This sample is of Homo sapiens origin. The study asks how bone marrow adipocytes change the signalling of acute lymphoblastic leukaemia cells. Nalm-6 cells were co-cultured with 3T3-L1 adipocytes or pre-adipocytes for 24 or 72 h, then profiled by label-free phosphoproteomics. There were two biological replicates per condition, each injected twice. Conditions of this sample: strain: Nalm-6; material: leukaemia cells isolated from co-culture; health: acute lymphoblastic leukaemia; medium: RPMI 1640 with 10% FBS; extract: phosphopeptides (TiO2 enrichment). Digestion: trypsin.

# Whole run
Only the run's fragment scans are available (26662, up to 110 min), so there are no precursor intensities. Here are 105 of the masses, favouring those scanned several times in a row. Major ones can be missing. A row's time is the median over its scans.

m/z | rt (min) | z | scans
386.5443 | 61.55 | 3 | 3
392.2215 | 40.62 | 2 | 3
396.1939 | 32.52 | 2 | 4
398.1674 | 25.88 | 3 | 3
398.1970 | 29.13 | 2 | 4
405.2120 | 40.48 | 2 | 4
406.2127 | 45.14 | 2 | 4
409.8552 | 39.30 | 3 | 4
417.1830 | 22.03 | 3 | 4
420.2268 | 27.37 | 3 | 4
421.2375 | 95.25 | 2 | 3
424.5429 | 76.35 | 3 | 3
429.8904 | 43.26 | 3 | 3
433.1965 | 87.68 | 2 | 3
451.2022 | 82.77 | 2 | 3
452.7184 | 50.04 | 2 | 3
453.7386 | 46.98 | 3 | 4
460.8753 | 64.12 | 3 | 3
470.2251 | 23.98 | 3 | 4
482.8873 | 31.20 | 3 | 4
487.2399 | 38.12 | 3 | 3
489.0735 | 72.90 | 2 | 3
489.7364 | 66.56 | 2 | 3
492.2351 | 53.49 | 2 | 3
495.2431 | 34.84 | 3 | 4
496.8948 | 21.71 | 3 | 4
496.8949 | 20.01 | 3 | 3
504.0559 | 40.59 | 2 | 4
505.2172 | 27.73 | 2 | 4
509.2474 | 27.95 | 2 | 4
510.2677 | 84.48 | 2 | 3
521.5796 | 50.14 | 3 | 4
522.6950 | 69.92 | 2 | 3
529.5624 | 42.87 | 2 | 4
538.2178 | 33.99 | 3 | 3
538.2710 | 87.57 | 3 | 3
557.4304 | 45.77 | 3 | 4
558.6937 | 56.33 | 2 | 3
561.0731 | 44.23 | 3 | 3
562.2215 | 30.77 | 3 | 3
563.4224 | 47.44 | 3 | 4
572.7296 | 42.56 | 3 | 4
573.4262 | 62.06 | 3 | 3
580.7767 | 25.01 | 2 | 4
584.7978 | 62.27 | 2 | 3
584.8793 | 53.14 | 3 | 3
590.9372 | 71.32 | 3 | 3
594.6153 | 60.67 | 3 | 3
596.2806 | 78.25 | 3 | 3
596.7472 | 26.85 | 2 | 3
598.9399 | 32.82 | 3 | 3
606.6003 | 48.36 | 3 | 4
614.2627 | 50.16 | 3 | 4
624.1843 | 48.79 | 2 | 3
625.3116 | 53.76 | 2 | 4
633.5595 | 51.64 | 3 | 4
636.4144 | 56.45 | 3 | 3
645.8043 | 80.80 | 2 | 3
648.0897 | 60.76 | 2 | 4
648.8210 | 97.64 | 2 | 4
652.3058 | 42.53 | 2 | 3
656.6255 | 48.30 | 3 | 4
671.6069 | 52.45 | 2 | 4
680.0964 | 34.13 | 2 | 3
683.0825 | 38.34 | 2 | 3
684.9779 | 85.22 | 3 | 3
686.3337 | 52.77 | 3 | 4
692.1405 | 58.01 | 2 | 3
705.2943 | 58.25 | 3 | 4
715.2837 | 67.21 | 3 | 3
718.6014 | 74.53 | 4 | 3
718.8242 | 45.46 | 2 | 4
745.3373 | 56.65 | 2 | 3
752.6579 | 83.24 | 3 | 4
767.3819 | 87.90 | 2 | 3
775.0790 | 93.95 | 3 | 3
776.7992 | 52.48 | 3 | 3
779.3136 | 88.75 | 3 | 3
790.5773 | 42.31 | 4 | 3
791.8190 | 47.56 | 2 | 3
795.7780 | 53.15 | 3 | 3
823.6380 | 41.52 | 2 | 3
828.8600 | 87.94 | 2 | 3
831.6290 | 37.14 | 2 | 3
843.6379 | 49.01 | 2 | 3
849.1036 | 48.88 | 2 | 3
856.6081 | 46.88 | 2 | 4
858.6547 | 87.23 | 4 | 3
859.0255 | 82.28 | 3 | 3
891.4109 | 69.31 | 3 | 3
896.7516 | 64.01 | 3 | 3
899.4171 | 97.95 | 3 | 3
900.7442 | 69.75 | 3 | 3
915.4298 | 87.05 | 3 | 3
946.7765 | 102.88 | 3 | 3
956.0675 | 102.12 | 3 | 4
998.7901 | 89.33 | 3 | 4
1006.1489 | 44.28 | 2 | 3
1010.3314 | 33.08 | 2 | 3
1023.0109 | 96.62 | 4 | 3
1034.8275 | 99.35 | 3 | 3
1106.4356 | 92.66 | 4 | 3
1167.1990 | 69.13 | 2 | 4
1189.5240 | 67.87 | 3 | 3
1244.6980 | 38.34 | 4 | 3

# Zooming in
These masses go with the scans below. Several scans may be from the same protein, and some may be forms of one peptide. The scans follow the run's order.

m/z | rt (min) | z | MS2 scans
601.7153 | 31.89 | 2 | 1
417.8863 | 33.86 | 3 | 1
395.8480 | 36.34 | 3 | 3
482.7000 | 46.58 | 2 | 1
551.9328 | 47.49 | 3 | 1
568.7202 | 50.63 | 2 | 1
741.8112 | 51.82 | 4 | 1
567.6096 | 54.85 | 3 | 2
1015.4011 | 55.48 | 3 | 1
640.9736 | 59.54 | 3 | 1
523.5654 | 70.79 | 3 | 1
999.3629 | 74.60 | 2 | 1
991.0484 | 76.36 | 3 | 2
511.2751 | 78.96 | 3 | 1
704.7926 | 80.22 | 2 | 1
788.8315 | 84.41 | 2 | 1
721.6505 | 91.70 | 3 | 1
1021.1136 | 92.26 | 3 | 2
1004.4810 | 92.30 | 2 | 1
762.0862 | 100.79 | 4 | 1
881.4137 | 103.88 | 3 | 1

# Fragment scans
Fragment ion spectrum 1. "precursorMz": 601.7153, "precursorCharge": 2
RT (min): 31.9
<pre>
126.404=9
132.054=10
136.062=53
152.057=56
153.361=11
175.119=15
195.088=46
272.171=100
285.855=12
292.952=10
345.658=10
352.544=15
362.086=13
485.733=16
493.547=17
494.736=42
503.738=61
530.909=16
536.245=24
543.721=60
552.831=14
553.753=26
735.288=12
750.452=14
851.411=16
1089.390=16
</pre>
Matched peaks: [(175.119, "y1"), (195.088, "b2"), (272.171, "y2"), (362.086, "b3")]
Best hit: HGS(+79.97)SDISS(+79.97)PR [low] or HGSS(+79.97)DISS(+79.97)PR [very low] or HGS(+79.97)S(+79.97)DISSPR [very low] or HGSSDIS(+79.97)S(+79.97)PR [very low]
Source protein: BUD13 homolog (BUD13, Q9BRD0)

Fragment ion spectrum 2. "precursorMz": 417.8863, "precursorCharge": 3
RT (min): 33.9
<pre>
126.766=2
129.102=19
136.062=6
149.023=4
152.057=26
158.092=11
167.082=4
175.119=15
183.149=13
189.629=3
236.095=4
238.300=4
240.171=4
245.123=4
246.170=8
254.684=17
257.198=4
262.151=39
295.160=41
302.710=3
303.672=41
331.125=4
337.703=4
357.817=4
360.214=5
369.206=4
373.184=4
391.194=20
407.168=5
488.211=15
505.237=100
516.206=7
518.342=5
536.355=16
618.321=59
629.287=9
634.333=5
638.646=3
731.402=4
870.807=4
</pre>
Matched peaks: [(129.102, "b2^2"), (158.092, "y1-NH3"), (175.119, "y1"), (240.171, "b2-NH3"), (245.123, "y2-NH3"), (257.198, "b2"), (262.151, "y2"), (331.125, "int(NES)"), (373.184, "y3-H2O"), (391.194, "y3"), (407.168, "b3-NH3"), (488.211, "y4-NH3"), (505.237, "y4"), (536.355, "b5-H3PO4"), (618.321, "y5"), (634.333, "b5"), (731.402, "y6")]
Best hit: KKS(+79.97)PIINESR [very high]
Source protein: Serine/threonine-protein kinase PRP4 homolog (PRP4K, Q13523)

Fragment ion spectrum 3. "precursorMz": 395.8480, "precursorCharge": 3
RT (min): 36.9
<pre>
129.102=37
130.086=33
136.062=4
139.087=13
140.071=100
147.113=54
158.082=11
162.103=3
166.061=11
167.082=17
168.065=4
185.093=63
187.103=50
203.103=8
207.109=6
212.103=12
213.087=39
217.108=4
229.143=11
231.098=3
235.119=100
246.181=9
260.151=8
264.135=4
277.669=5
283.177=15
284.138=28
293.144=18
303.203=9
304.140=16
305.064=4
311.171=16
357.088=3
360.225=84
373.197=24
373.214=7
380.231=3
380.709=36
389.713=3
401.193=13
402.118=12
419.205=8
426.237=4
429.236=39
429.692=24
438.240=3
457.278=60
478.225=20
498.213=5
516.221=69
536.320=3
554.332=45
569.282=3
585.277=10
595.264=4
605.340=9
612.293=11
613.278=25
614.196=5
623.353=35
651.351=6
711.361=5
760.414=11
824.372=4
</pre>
Matched peaks: [(129.102, "y1-H2O"), (130.086, "y1-NH3"), (147.113, "y1"), (203.103, "a2"), (212.103, "int(PGG)"), (213.087, "b2-H2O"), (229.143, "y5^2"), (231.098, "b2"), (235.119, "int(PH)"), (246.181, "y2"), (277.669, "y6^2"), (303.203, "y3"), (305.064, "int(HS(+79.97))"), (311.171, "int(PGGV)"), (360.225, "y4"), (380.709, "y8-H3PO4^2"), (402.118, "int(PHS(+79.97))"), (429.236, "y9-H3PO4^2"), (457.278, "y5"), (478.225, "y9^2"), (554.332, "y6"), (614.196, "b5-H2O"), (623.353, "y7-H3PO4"), (760.414, "y8-H3PO4")]
Best hit: ETPHS(+79.97)PPGGVK [very high]
Source protein: CapZ-interacting protein (RCSD1, Q6JBY9)

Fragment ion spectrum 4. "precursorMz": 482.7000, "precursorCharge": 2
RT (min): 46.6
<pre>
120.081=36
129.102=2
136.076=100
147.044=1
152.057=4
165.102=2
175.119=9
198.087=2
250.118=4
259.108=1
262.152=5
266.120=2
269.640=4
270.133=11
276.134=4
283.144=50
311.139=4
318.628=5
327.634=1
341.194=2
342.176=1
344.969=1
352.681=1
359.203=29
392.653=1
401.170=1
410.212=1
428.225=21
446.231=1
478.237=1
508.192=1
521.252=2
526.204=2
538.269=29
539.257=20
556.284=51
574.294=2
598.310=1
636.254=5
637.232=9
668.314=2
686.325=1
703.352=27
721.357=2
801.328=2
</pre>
Matched peaks: [(120.081, "immonium F"), (136.076, "immonium Y"), (175.119, "y1"), (262.152, "y2"), (276.134, "int(FQ)"), (283.144, "a2"), (311.139, "b2"), (318.628, "y5-H2O^2"), (327.634, "y5^2"), (341.194, "y3-H2O"), (342.176, "y3-NH3"), (359.203, "y3"), (392.653, "y6-NH3^2"), (401.170, "y6^2"), (428.225, "y4-H3PO4"), (508.192, "y4-H2O"), (526.204, "y4"), (556.284, "y5-H3PO4"), (636.254, "y5-H2O"), (637.232, "y5-NH3"), (703.352, "y6-H3PO4"), (801.328, "y6")]
Best hit: YFQS(+79.97)PSR [very high]
Source protein: Serine/arginine-rich splicing factor 7 (SRSF7, Q16629)

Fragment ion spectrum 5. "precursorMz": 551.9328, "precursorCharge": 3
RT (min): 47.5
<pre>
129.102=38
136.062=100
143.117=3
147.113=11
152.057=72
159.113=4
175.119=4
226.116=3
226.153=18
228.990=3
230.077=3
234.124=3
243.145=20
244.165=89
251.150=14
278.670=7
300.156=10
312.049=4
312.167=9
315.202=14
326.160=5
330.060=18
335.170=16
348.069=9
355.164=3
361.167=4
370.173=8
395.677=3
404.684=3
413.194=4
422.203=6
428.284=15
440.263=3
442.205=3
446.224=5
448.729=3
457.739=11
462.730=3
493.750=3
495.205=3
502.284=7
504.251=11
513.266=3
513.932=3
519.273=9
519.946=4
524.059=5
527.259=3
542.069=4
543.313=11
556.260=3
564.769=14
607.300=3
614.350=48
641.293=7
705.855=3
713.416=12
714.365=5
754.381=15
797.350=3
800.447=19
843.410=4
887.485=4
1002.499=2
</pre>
Matched peaks: [(129.102, "y1-H2O"), (147.113, "y1"), (226.116, "b2-NH3"), (226.153, "y2-H2O"), (230.077, "int(ND)"), (243.145, "b2"), (244.165, "y2"), (300.156, "int(ADL)"), (312.167, "b3-H3PO4"), (315.202, "y3"), (335.170, "b6-H3PO4^2"), (422.203, "b8-H3PO4^2"), (428.284, "y4"), (440.263, "b4-H3PO4"), (519.273, "precursor-H3PO4^3"), (543.313, "y5"), (564.769, "b11-H3PO4^2"), (614.350, "y6"), (713.416, "y7"), (714.365, "y14-H3PO4^2"), (800.447, "y8"), (887.485, "y9")]
Best hit: KNS(+79.97)KNDSSVADLAPK [very high]
Source protein: Protein phosphatase Slingshot homolog 2 (SSH2, Q76I76)

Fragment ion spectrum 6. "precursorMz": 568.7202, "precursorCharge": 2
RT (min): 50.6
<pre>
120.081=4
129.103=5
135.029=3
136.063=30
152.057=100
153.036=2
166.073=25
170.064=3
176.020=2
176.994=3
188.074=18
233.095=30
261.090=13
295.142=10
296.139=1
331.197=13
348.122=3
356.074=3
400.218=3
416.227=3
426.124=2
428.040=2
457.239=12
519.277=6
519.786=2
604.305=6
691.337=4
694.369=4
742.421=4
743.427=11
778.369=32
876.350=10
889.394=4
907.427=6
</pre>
Matched peaks: [(120.081, "immonium F"), (129.103, "y1-H2O"), (233.095, "a2"), (261.090, "b2"), (331.197, "y3"), (348.122, "b3"), (400.218, "y4-H3PO4"), (457.239, "y5-H3PO4"), (604.305, "y6-H3PO4"), (691.337, "y7-H3PO4"), (778.369, "y8-H3PO4"), (876.350, "y8"), (907.427, "y9-H3PO4")]
Best hit: MESSFGS(+79.97)PSK [very high]
Source protein: Activating transcription factor 7-interacting protein 1 (ATF7IP, Q6VMQ6)

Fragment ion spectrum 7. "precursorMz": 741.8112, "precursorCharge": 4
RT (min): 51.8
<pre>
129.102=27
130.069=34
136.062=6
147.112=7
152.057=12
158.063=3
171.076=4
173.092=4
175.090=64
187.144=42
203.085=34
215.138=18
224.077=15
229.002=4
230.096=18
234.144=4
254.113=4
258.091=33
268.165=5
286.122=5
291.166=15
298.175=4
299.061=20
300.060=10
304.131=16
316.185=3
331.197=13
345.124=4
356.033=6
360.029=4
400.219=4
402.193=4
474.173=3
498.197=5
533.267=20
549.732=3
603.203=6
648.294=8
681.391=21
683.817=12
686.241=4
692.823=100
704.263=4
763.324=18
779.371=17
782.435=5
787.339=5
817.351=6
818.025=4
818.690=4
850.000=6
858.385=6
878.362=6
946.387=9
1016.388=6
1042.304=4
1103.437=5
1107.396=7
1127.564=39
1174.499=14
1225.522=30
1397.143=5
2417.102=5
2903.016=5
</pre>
Matched peaks: [(129.102, "y1-H2O"), (147.112, "y1"), (175.090, "a2"), (203.085, "b2"), (234.144, "y2"), (286.122, "b3-H2O"), (291.166, "y3"), (298.175, "int(TLT-H2O)"), (304.131, "b3"), (316.185, "int(TLT)"), (533.267, "y5"), (648.294, "y6"), (763.324, "y7"), (1107.396, "y10-H3PO4"), (1225.522, "y23-H3PO4^2")]
Best hit: MATLTSGGEKPNKDLESC(+57.02)S(+79.97)DDDNQGSK [moderate] or MATLTSGGEKPNKDLES(+79.97)C(+57.02)SDDDNQGSK [very low]
Source protein: G patch domain-containing protein 4 (GPATCH4, Q5T3I0), if the peptide is right

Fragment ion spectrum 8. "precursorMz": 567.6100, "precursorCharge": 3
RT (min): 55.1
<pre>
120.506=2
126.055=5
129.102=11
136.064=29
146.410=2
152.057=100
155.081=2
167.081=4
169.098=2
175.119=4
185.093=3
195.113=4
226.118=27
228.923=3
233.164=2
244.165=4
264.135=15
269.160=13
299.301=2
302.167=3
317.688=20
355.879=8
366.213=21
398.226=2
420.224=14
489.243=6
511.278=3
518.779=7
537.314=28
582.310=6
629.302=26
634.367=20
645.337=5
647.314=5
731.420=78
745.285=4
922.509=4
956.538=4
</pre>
Matched peaks: [(175.119, "y1"), (269.160, "y5^2"), (317.688, "y6^2"), (366.213, "y7^2"), (420.224, "int(PPPQ)"), (537.314, "y5"), (634.367, "y6"), (645.337, "int(PPPQPQ)"), (647.314, "b7-H3PO4"), (731.420, "y7"), (745.285, "b7"), (956.538, "y9")]
Best hit: ASS(+79.97)PPPQPQPPPPPAR [moderate] or AS(+79.97)SPPPQPQPPPPPAR [very low]
Source protein: Pleckstrin homology domain-containing family G member 2 (PLEKHG2, Q9H7P9)

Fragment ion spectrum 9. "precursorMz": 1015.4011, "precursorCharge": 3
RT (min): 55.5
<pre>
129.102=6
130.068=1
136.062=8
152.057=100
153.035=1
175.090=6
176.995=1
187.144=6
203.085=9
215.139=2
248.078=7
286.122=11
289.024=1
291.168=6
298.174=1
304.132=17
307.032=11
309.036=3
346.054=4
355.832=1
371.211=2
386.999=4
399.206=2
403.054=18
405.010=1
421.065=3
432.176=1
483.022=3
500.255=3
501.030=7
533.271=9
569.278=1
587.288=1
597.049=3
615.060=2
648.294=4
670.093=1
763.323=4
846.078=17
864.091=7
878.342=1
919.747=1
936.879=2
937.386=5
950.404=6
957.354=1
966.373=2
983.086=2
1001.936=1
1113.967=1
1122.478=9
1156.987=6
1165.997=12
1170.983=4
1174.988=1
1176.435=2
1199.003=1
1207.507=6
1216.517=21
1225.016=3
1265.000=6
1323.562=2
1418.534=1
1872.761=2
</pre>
Matched peaks: [(129.102, "y1-H2O"), (175.090, "a2"), (203.085, "b2"), (286.122, "b3-H2O"), (291.168, "y3"), (304.132, "b3"), (399.206, "b4-H2O"), (500.255, "b5-H2O"), (533.271, "y5"), (587.288, "b6-H2O"), (648.294, "y6"), (763.323, "y7"), (878.342, "y8")]
Best hit: MATLTSGGEKPNKDLES(+79.97)C(+57.02)S(+79.97)DDDNQGSK [very low] or MATLT(+79.97)SGGEKPNKDLES(+79.97)C(+57.02)SDDDNQGSK [very low] or MATLT(+79.97)SGGEKPNKDLESC(+57.02)S(+79.97)DDDNQGSK [very low] or MATLTS(+79.97)GGEKPNKDLES(+79.97)C(+57.02)SDDDNQGSK [very low]
Source protein: G patch domain-containing protein 4 (GPATCH4, Q5T3I0), if the peptide is right

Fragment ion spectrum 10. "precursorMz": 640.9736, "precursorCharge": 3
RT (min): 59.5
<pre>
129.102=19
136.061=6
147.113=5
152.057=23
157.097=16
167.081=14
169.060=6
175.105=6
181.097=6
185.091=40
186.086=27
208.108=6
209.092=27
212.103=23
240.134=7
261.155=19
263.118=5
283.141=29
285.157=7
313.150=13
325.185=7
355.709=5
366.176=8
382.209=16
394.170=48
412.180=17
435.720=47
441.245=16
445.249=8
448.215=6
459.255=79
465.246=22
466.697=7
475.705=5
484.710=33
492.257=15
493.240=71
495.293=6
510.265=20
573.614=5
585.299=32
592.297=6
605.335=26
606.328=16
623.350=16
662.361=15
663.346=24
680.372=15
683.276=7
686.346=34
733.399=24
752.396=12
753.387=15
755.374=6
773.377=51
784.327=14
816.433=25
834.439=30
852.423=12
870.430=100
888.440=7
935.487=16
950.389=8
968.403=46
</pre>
Matched peaks: [(129.102, "y1-H2O"), (147.113, "y1"), (157.097, "int(PS-CO)"), (167.081, "int(PS-H2O)"), (185.091, "int(PS)"), (186.086, "int(GQ)"), (208.108, "b2-H2O"), (209.092, "b2-NH3"), (261.155, "y2"), (283.141, "b3"), (285.157, "int(GQV)"), (313.150, "int(PTN)"), (382.209, "int(PGQV)"), (394.170, "b4-NH3"), (435.720, "y9-H3PO4^2"), (441.245, "y4-H2O"), (459.255, "y4"), (475.705, "y9-H2O^2"), (484.710, "y9^2"), (492.257, "b5-H2O"), (493.240, "b5-NH3"), (495.293, "int(PGQVI)"), (510.265, "b5"), (585.299, "y6-H3PO4"), (605.335, "b6-H2O"), (606.328, "b6-NH3"), (623.350, "b6"), (662.361, "b7-H2O"), (663.346, "b7-NH3"), (680.372, "b7"), (683.276, "y6"), (686.346, "y7-H3PO4"), (733.399, "b8-H2O"), (773.377, "y8-H3PO4"), (784.327, "y7"), (834.439, "b9-H2O"), (870.430, "y9-H3PO4"), (935.487, "b10-H2O"), (950.389, "y9-H2O"), (968.403, "y9")]
Best hit: QPGQVIGATTPSTGS(+79.97)PTNK [very high]
Source protein: YEATS domain-containing protein 2 (YEATS2, Q9ULM3)

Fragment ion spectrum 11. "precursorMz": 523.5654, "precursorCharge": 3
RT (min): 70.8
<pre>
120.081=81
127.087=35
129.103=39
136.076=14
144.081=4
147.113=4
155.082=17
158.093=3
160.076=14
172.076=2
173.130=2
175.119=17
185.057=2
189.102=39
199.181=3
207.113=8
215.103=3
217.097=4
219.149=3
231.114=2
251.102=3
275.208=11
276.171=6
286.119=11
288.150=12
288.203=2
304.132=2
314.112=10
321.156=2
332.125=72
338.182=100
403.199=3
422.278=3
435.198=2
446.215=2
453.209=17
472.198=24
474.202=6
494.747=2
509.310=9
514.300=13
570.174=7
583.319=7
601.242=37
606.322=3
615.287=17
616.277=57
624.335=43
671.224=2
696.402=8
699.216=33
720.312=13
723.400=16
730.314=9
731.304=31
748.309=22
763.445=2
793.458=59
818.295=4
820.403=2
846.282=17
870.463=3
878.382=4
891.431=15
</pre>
Matched peaks: [(120.081, "immonium F"), (129.103, "y1-H2O"), (147.113, "y1"), (275.208, "y2"), (288.150, "b2"), (422.278, "y3"), (472.198, "b4-H3PO4"), (509.310, "y4"), (570.174, "b4"), (601.242, "b5-H3PO4"), (606.322, "y5-H2O"), (624.335, "y5"), (671.224, "a5"), (699.216, "b5"), (723.400, "y6"), (748.309, "b6-H3PO4"), (818.295, "a6"), (846.282, "b6"), (870.463, "y7")]
Best hit: RMS(+79.97)DEFVDSFKK [very high]
Source protein: Bcl2-associated agonist of cell death (BAD, Q92934)

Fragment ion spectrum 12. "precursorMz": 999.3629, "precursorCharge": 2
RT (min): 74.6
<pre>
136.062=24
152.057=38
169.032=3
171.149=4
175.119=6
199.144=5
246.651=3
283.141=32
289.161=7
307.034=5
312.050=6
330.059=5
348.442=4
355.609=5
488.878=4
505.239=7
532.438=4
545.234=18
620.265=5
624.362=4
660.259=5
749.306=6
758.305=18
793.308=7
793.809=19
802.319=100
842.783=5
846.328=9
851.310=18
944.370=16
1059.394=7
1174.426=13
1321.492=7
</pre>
Matched peaks: [(171.149, "a2"), (175.119, "y1"), (199.144, "b2"), (289.161, "y2"), (505.239, "y4"), (620.265, "y5"), (851.310, "y15-H3PO4^2")]
Best hit: VVPGQFDDADS(+79.97)S(+79.97)DSENR [high]
Source protein: Serine/threonine-protein kinase RIO1 (RIOK1, Q9BRS2)

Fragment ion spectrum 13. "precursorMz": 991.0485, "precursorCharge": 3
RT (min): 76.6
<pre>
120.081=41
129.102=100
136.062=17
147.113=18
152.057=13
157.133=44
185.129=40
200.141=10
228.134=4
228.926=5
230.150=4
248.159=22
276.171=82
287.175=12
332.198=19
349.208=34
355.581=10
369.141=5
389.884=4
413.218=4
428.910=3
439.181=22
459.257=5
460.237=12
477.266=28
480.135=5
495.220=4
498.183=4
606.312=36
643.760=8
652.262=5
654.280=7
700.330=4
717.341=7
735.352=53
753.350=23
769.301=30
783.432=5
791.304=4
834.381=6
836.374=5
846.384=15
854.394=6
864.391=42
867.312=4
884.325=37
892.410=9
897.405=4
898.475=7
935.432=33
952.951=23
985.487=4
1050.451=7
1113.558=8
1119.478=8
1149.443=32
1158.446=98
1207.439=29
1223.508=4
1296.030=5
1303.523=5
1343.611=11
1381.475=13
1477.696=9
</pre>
Matched peaks: [(120.081, "immonium F"), (129.102, "y1-H2O"), (147.113, "y1"), (157.133, "a2"), (185.129, "b2"), (230.150, "y2-H2O"), (248.159, "y2"), (276.171, "int(FK)"), (332.198, "b3"), (349.208, "y3"), (439.181, "int(PPED)"), (459.257, "y4-H2O"), (460.237, "y4-NH3"), (477.266, "y4"), (606.312, "y5"), (717.341, "y6-H2O"), (735.352, "y6"), (783.432, "b7"), (846.384, "y7-H2O"), (864.391, "y7"), (898.475, "b8"), (935.432, "y8"), (985.487, "b9"), (1050.451, "y9"), (1113.558, "b10"), (1119.478, "y10-H3PO4"), (1207.439, "y21-H3PO4^2"), (1343.611, "b12")]
Best hit: ALFKPPEDSQDDES(+79.97)DS(+79.97)DAEEEQTTK [very high]
Source protein: THO complex subunit 5 (THOC5, Q13769)

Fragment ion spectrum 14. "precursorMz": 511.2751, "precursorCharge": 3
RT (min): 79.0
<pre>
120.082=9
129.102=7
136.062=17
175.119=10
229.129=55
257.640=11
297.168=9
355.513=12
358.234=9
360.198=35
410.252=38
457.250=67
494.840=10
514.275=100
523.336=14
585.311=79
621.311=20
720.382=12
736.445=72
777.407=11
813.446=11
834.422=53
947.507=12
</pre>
Matched peaks: [(175.119, "y1"), (229.129, "y5^2"), (257.640, "y6^2"), (297.168, "b3-H3PO4"), (360.198, "y4"), (410.252, "b4-H3PO4"), (457.250, "y5"), (514.275, "y6"), (523.336, "b5-H3PO4"), (585.311, "y7"), (621.311, "b5"), (720.382, "b6"), (736.445, "b8-H3PO4"), (777.407, "b7"), (834.422, "b8"), (947.507, "b9")]
Best hit: RAS(+79.97)LLVGGLAGPGGAR [very high]
Source protein: Delphilin (GRID2IP, A4D2P6)

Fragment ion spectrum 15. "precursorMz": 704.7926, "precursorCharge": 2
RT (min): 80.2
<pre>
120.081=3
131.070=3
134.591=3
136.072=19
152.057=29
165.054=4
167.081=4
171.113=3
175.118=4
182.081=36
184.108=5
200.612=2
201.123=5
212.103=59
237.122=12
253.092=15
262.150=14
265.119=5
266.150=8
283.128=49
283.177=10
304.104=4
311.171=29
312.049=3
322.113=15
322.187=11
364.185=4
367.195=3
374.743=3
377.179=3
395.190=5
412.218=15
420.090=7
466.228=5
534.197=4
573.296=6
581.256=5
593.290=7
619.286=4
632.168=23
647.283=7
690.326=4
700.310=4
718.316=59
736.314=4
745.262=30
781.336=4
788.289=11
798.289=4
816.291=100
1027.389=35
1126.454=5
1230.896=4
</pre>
Matched peaks: [(182.081, "y1"), (184.108, "int(PN-CO)"), (201.123, "int(VT)"), (212.103, "int(PN)"), (253.092, "b2"), (265.119, "y2-H2O"), (283.128, "y2"), (311.171, "int(PNV)"), (322.113, "b3-H3PO4"), (364.185, "y3-H2O"), (412.218, "int(PNVT)"), (420.090, "b3"), (534.197, "b5-H3PO4"), (593.290, "y5"), (632.168, "b5"), (647.283, "b6-H3PO4"), (718.316, "b7-H3PO4"), (816.291, "b7"), (1027.389, "b9"), (1126.454, "b10")]
Best hit: HDS(+79.97)PDLAPNVTY [very high]
Source protein: BUD13 homolog (BUD13, Q9BRD0)

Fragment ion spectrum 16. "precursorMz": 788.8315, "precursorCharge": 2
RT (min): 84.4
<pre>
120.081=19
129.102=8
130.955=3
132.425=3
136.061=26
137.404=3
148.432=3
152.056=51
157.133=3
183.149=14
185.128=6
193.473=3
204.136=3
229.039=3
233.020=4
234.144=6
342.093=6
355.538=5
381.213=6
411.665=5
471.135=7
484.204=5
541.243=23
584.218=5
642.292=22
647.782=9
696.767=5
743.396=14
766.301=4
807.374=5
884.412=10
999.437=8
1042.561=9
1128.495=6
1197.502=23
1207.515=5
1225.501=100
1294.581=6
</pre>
Matched peaks: [(120.081, "immonium F"), (129.102, "y1-H2O"), (157.133, "a2"), (185.128, "b2"), (234.144, "y2"), (381.213, "y3"), (541.243, "y4"), (642.292, "y5"), (647.782, "y11-H3PO4^2"), (696.767, "y11^2"), (884.412, "y7"), (999.437, "y8"), (1128.495, "y9"), (1197.502, "y10-H3PO4"), (1294.581, "y11-H3PO4")]
Best hit: LAPS(+79.97)EDELTC(+57.02)FSK [very high]
Source protein: Activating transcription factor 7-interacting protein 1 (ATF7IP, Q6VMQ6)

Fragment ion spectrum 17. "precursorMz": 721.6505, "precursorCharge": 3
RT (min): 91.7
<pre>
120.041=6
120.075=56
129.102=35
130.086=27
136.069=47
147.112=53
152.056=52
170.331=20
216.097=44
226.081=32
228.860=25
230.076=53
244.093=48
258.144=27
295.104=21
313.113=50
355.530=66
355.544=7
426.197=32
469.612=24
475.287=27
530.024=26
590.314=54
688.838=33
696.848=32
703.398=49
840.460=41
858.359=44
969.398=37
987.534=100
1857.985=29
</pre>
Matched peaks: [(129.102, "y1-H2O"), (130.086, "y1-NH3"), (147.112, "y1"), (216.097, "a2"), (226.081, "b2-H2O"), (244.093, "b2"), (258.144, "y2-NH3"), (313.113, "b3-H3PO4"), (475.287, "y4"), (590.314, "y5"), (696.848, "y11^2"), (703.398, "y6"), (840.460, "y7"), (987.534, "y8")]
Best hit: NES(+79.97)SSSVQNYFHLDSLQK [low] or NESSSS(+79.97)VQNYFHLDSLQK [very low] or NESSS(+79.97)SVQNYFHLDSLQK [very low] or NESS(+79.97)SSVQNYFHLDSLQK [very low]
Source protein: Trafficking kinesin-binding protein 1 (TRAK1, Q9UPV9)

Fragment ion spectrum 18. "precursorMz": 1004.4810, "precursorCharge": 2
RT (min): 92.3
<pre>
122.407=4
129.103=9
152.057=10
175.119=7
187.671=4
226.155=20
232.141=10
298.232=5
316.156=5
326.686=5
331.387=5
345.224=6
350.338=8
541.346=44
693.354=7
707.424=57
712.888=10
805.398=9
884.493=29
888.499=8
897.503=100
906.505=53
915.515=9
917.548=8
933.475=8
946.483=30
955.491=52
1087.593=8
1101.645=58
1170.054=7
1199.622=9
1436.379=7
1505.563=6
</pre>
Matched peaks: [(175.119, "y1"), (226.155, "int(PK)"), (232.141, "y2"), (345.224, "y3"), (541.346, "y5"), (707.424, "y7-H3PO4"), (712.888, "y13^2"), (805.398, "y7"), (955.491, "precursor-H3PO4^2"), (1101.645, "y11-H3PO4"), (1199.622, "y11")]
Best hit: DLSTS(+79.97)PKPSPIPS(+79.97)PVLGR [low] or DLST(+79.97)SPKPSPIPS(+79.97)PVLGR [very low] or DLS(+79.97)TSPKPSPIPS(+79.97)PVLGR [very low]
Source protein: EH domain-binding protein 1 (EHBP1, Q8NDI1)

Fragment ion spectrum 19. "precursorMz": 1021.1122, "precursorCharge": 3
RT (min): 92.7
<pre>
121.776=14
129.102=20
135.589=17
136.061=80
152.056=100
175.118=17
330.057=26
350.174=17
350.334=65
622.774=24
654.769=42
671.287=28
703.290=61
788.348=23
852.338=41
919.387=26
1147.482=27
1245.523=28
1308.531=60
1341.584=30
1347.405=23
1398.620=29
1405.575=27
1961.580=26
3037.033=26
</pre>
Matched peaks: [(175.118, "y1"), (654.769, "y11^2"), (703.290, "y12^2"), (788.348, "y7-CH4SO"), (852.338, "y7"), (919.387, "y8-CH4SO"), (1147.482, "y10-CH4SO"), (1308.531, "y11"), (1341.584, "y12-CH4SO"), (1405.575, "y12")]
Best hit: GAINMGDAFSPAPAGNQGPPPMMGMNM(+15.99)NNR [very low] or GAINMGDAFSPAPAGNQGPPPMMGM(+15.99)NMNNR [very low]
Source protein: Paraspeckle component 1 (PSPC1, Q8WXF1), if the peptide is right

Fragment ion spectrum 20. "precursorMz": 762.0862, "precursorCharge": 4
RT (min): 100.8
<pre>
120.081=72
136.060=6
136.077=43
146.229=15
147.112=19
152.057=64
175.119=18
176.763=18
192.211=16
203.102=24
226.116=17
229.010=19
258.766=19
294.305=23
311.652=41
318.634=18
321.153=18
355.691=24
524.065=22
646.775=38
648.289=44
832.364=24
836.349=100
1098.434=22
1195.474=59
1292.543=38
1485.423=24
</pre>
Matched peaks: [(120.081, "immonium F"), (175.119, "y1"), (646.775, "y11^2"), (648.289, "y5"), (836.349, "y7"), (1098.434, "y9"), (1195.474, "y10"), (1292.543, "y11")]
Best hit: GAINMGDAFSPAPAGNQGPPPMMGMNMNNR [low]
Source protein: Paraspeckle component 1 (PSPC1, Q8WXF1), if the peptide is right

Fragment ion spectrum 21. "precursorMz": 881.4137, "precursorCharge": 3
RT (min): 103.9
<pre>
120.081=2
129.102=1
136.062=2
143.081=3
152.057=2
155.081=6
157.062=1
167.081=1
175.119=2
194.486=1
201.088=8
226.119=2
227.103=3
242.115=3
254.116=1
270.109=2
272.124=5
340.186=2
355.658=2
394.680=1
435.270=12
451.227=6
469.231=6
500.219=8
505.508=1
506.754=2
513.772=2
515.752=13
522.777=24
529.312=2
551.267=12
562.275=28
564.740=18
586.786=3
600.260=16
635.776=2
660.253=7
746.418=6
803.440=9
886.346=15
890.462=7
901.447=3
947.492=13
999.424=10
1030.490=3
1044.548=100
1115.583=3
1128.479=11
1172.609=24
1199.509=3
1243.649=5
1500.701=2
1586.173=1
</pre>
Matched peaks: [(120.081, "immonium F"), (143.081, "int(AA)"), (155.081, "int(PG)"), (175.119, "y1"), (201.088, "int(EA)"), (226.119, "int(GAP)"), (227.103, "int(PE)"), (242.115, "int(PGS)"), (254.116, "int(EAA-H2O)"), (272.124, "int(EAA)"), (340.186, "int(LPE)"), (435.270, "y3"), (451.227, "b8-H3PO4^2"), (469.231, "int(PELE)"), (500.219, "b8^2"), (513.772, "y10-H2O^2"), (515.752, "b9-H3PO4^2"), (522.777, "y10^2"), (551.267, "b10-H3PO4^2"), (562.275, "b5-H3PO4"), (564.740, "b9^2"), (586.786, "b11-H3PO4^2"), (600.260, "b10^2"), (635.776, "b11^2"), (660.253, "b5"), (746.418, "y6"), (803.440, "y7"), (886.346, "b7"), (901.447, "b8-H3PO4"), (947.492, "y9"), (999.424, "b8"), (1030.490, "b9-H3PO4"), (1044.548, "y10"), (1115.583, "y11"), (1128.479, "b9"), (1172.609, "y12"), (1199.509, "b10"), (1243.649, "y13"), (1500.701, "b15-H3PO4")]
Best hit: HQNS(+79.97)LPELEAAEAGAPGSGPVDLFR [very high]
Source protein: Leukocyte receptor cluster member 1 (LENG1, Q96BZ8)

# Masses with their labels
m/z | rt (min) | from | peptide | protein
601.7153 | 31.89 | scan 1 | HGS(+79.97)SDISS(+79.97)PR (site uncertain) | BUD13
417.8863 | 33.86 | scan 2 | KKS(+79.97)PIINESR | PRP4K
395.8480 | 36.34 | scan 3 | ETPHS(+79.97)PPGGVK | RCSD1
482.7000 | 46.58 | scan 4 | YFQS(+79.97)PSR | SRSF7
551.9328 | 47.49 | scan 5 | KNS(+79.97)KNDSSVADLAPK | SSH2
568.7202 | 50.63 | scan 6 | MESSFGS(+79.97)PSK | ATF7IP
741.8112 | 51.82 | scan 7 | MATLTSGGEKPNKDLESC(+57.02)S(+79.97)DDDNQGSK (uncertain) | GPATCH4, if the peptide is right
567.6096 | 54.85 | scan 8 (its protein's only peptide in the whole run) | ASS(+79.97)PPPQPQPPPPPAR (site uncertain) | PLEKHG2 (rests on one peptide)
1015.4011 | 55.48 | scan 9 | MATLTSGGEKPNKDLES(+79.97)C(+57.02)S(+79.97)DDDNQGSK (only a guess) | GPATCH4, if the peptide is right
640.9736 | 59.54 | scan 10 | QPGQVIGATTPSTGS(+79.97)PTNK | YEATS2
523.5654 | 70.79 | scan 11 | RMS(+79.97)DEFVDSFKK | BAD
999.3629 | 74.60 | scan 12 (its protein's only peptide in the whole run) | VVPGQFDDADS(+79.97)S(+79.97)DSENR | RIOK1 (rests on one peptide)
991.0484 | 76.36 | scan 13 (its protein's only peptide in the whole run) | ALFKPPEDSQDDES(+79.97)DS(+79.97)DAEEEQTTK | THOC5 (rests on one peptide)
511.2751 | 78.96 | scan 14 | RAS(+79.97)LLVGGLAGPGGAR | GRID2IP
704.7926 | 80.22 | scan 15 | HDS(+79.97)PDLAPNVTY | BUD13
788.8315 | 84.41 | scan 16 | LAPS(+79.97)EDELTC(+57.02)FSK | ATF7IP
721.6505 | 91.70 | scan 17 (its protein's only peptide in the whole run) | NES(+79.97)SSSVQNYFHLDSLQK (site uncertain) | TRAK1 (rests on one peptide)
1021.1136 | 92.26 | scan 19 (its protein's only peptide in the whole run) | GAINMGDAFSPAPAGNQGPPPMMGMNM(+15.99)NNR (only a guess) | PSPC1, if the peptide is right (rests on one peptide)
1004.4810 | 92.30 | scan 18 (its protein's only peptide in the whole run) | DLSTS(+79.97)PKPSPIPS(+79.97)PVLGR (site uncertain) | EHBP1 (rests on one peptide)
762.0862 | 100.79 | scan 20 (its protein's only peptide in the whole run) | GAINMGDAFSPAPAGNQGPPPMMGMNMNNR (uncertain) | PSPC1, if the peptide is right (rests on one peptide)
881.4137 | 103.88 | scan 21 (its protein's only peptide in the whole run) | HQNS(+79.97)LPELEAAEAGAPGSGPVDLFR | LENG1 (rests on one peptide)

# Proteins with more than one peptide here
- Scans 1 and 15: 2 peptides of BUD13 homolog (BUD13, Q9BRD0). These scans cover residues 233-242 and 269-280 of its 619 residues.
- Scans 6 and 16: 2 peptides of Activating transcription factor 7-interacting protein 1 (ATF7IP, Q6VMQ6). These scans cover residues 442-454 and 471-480 of its 1270 residues.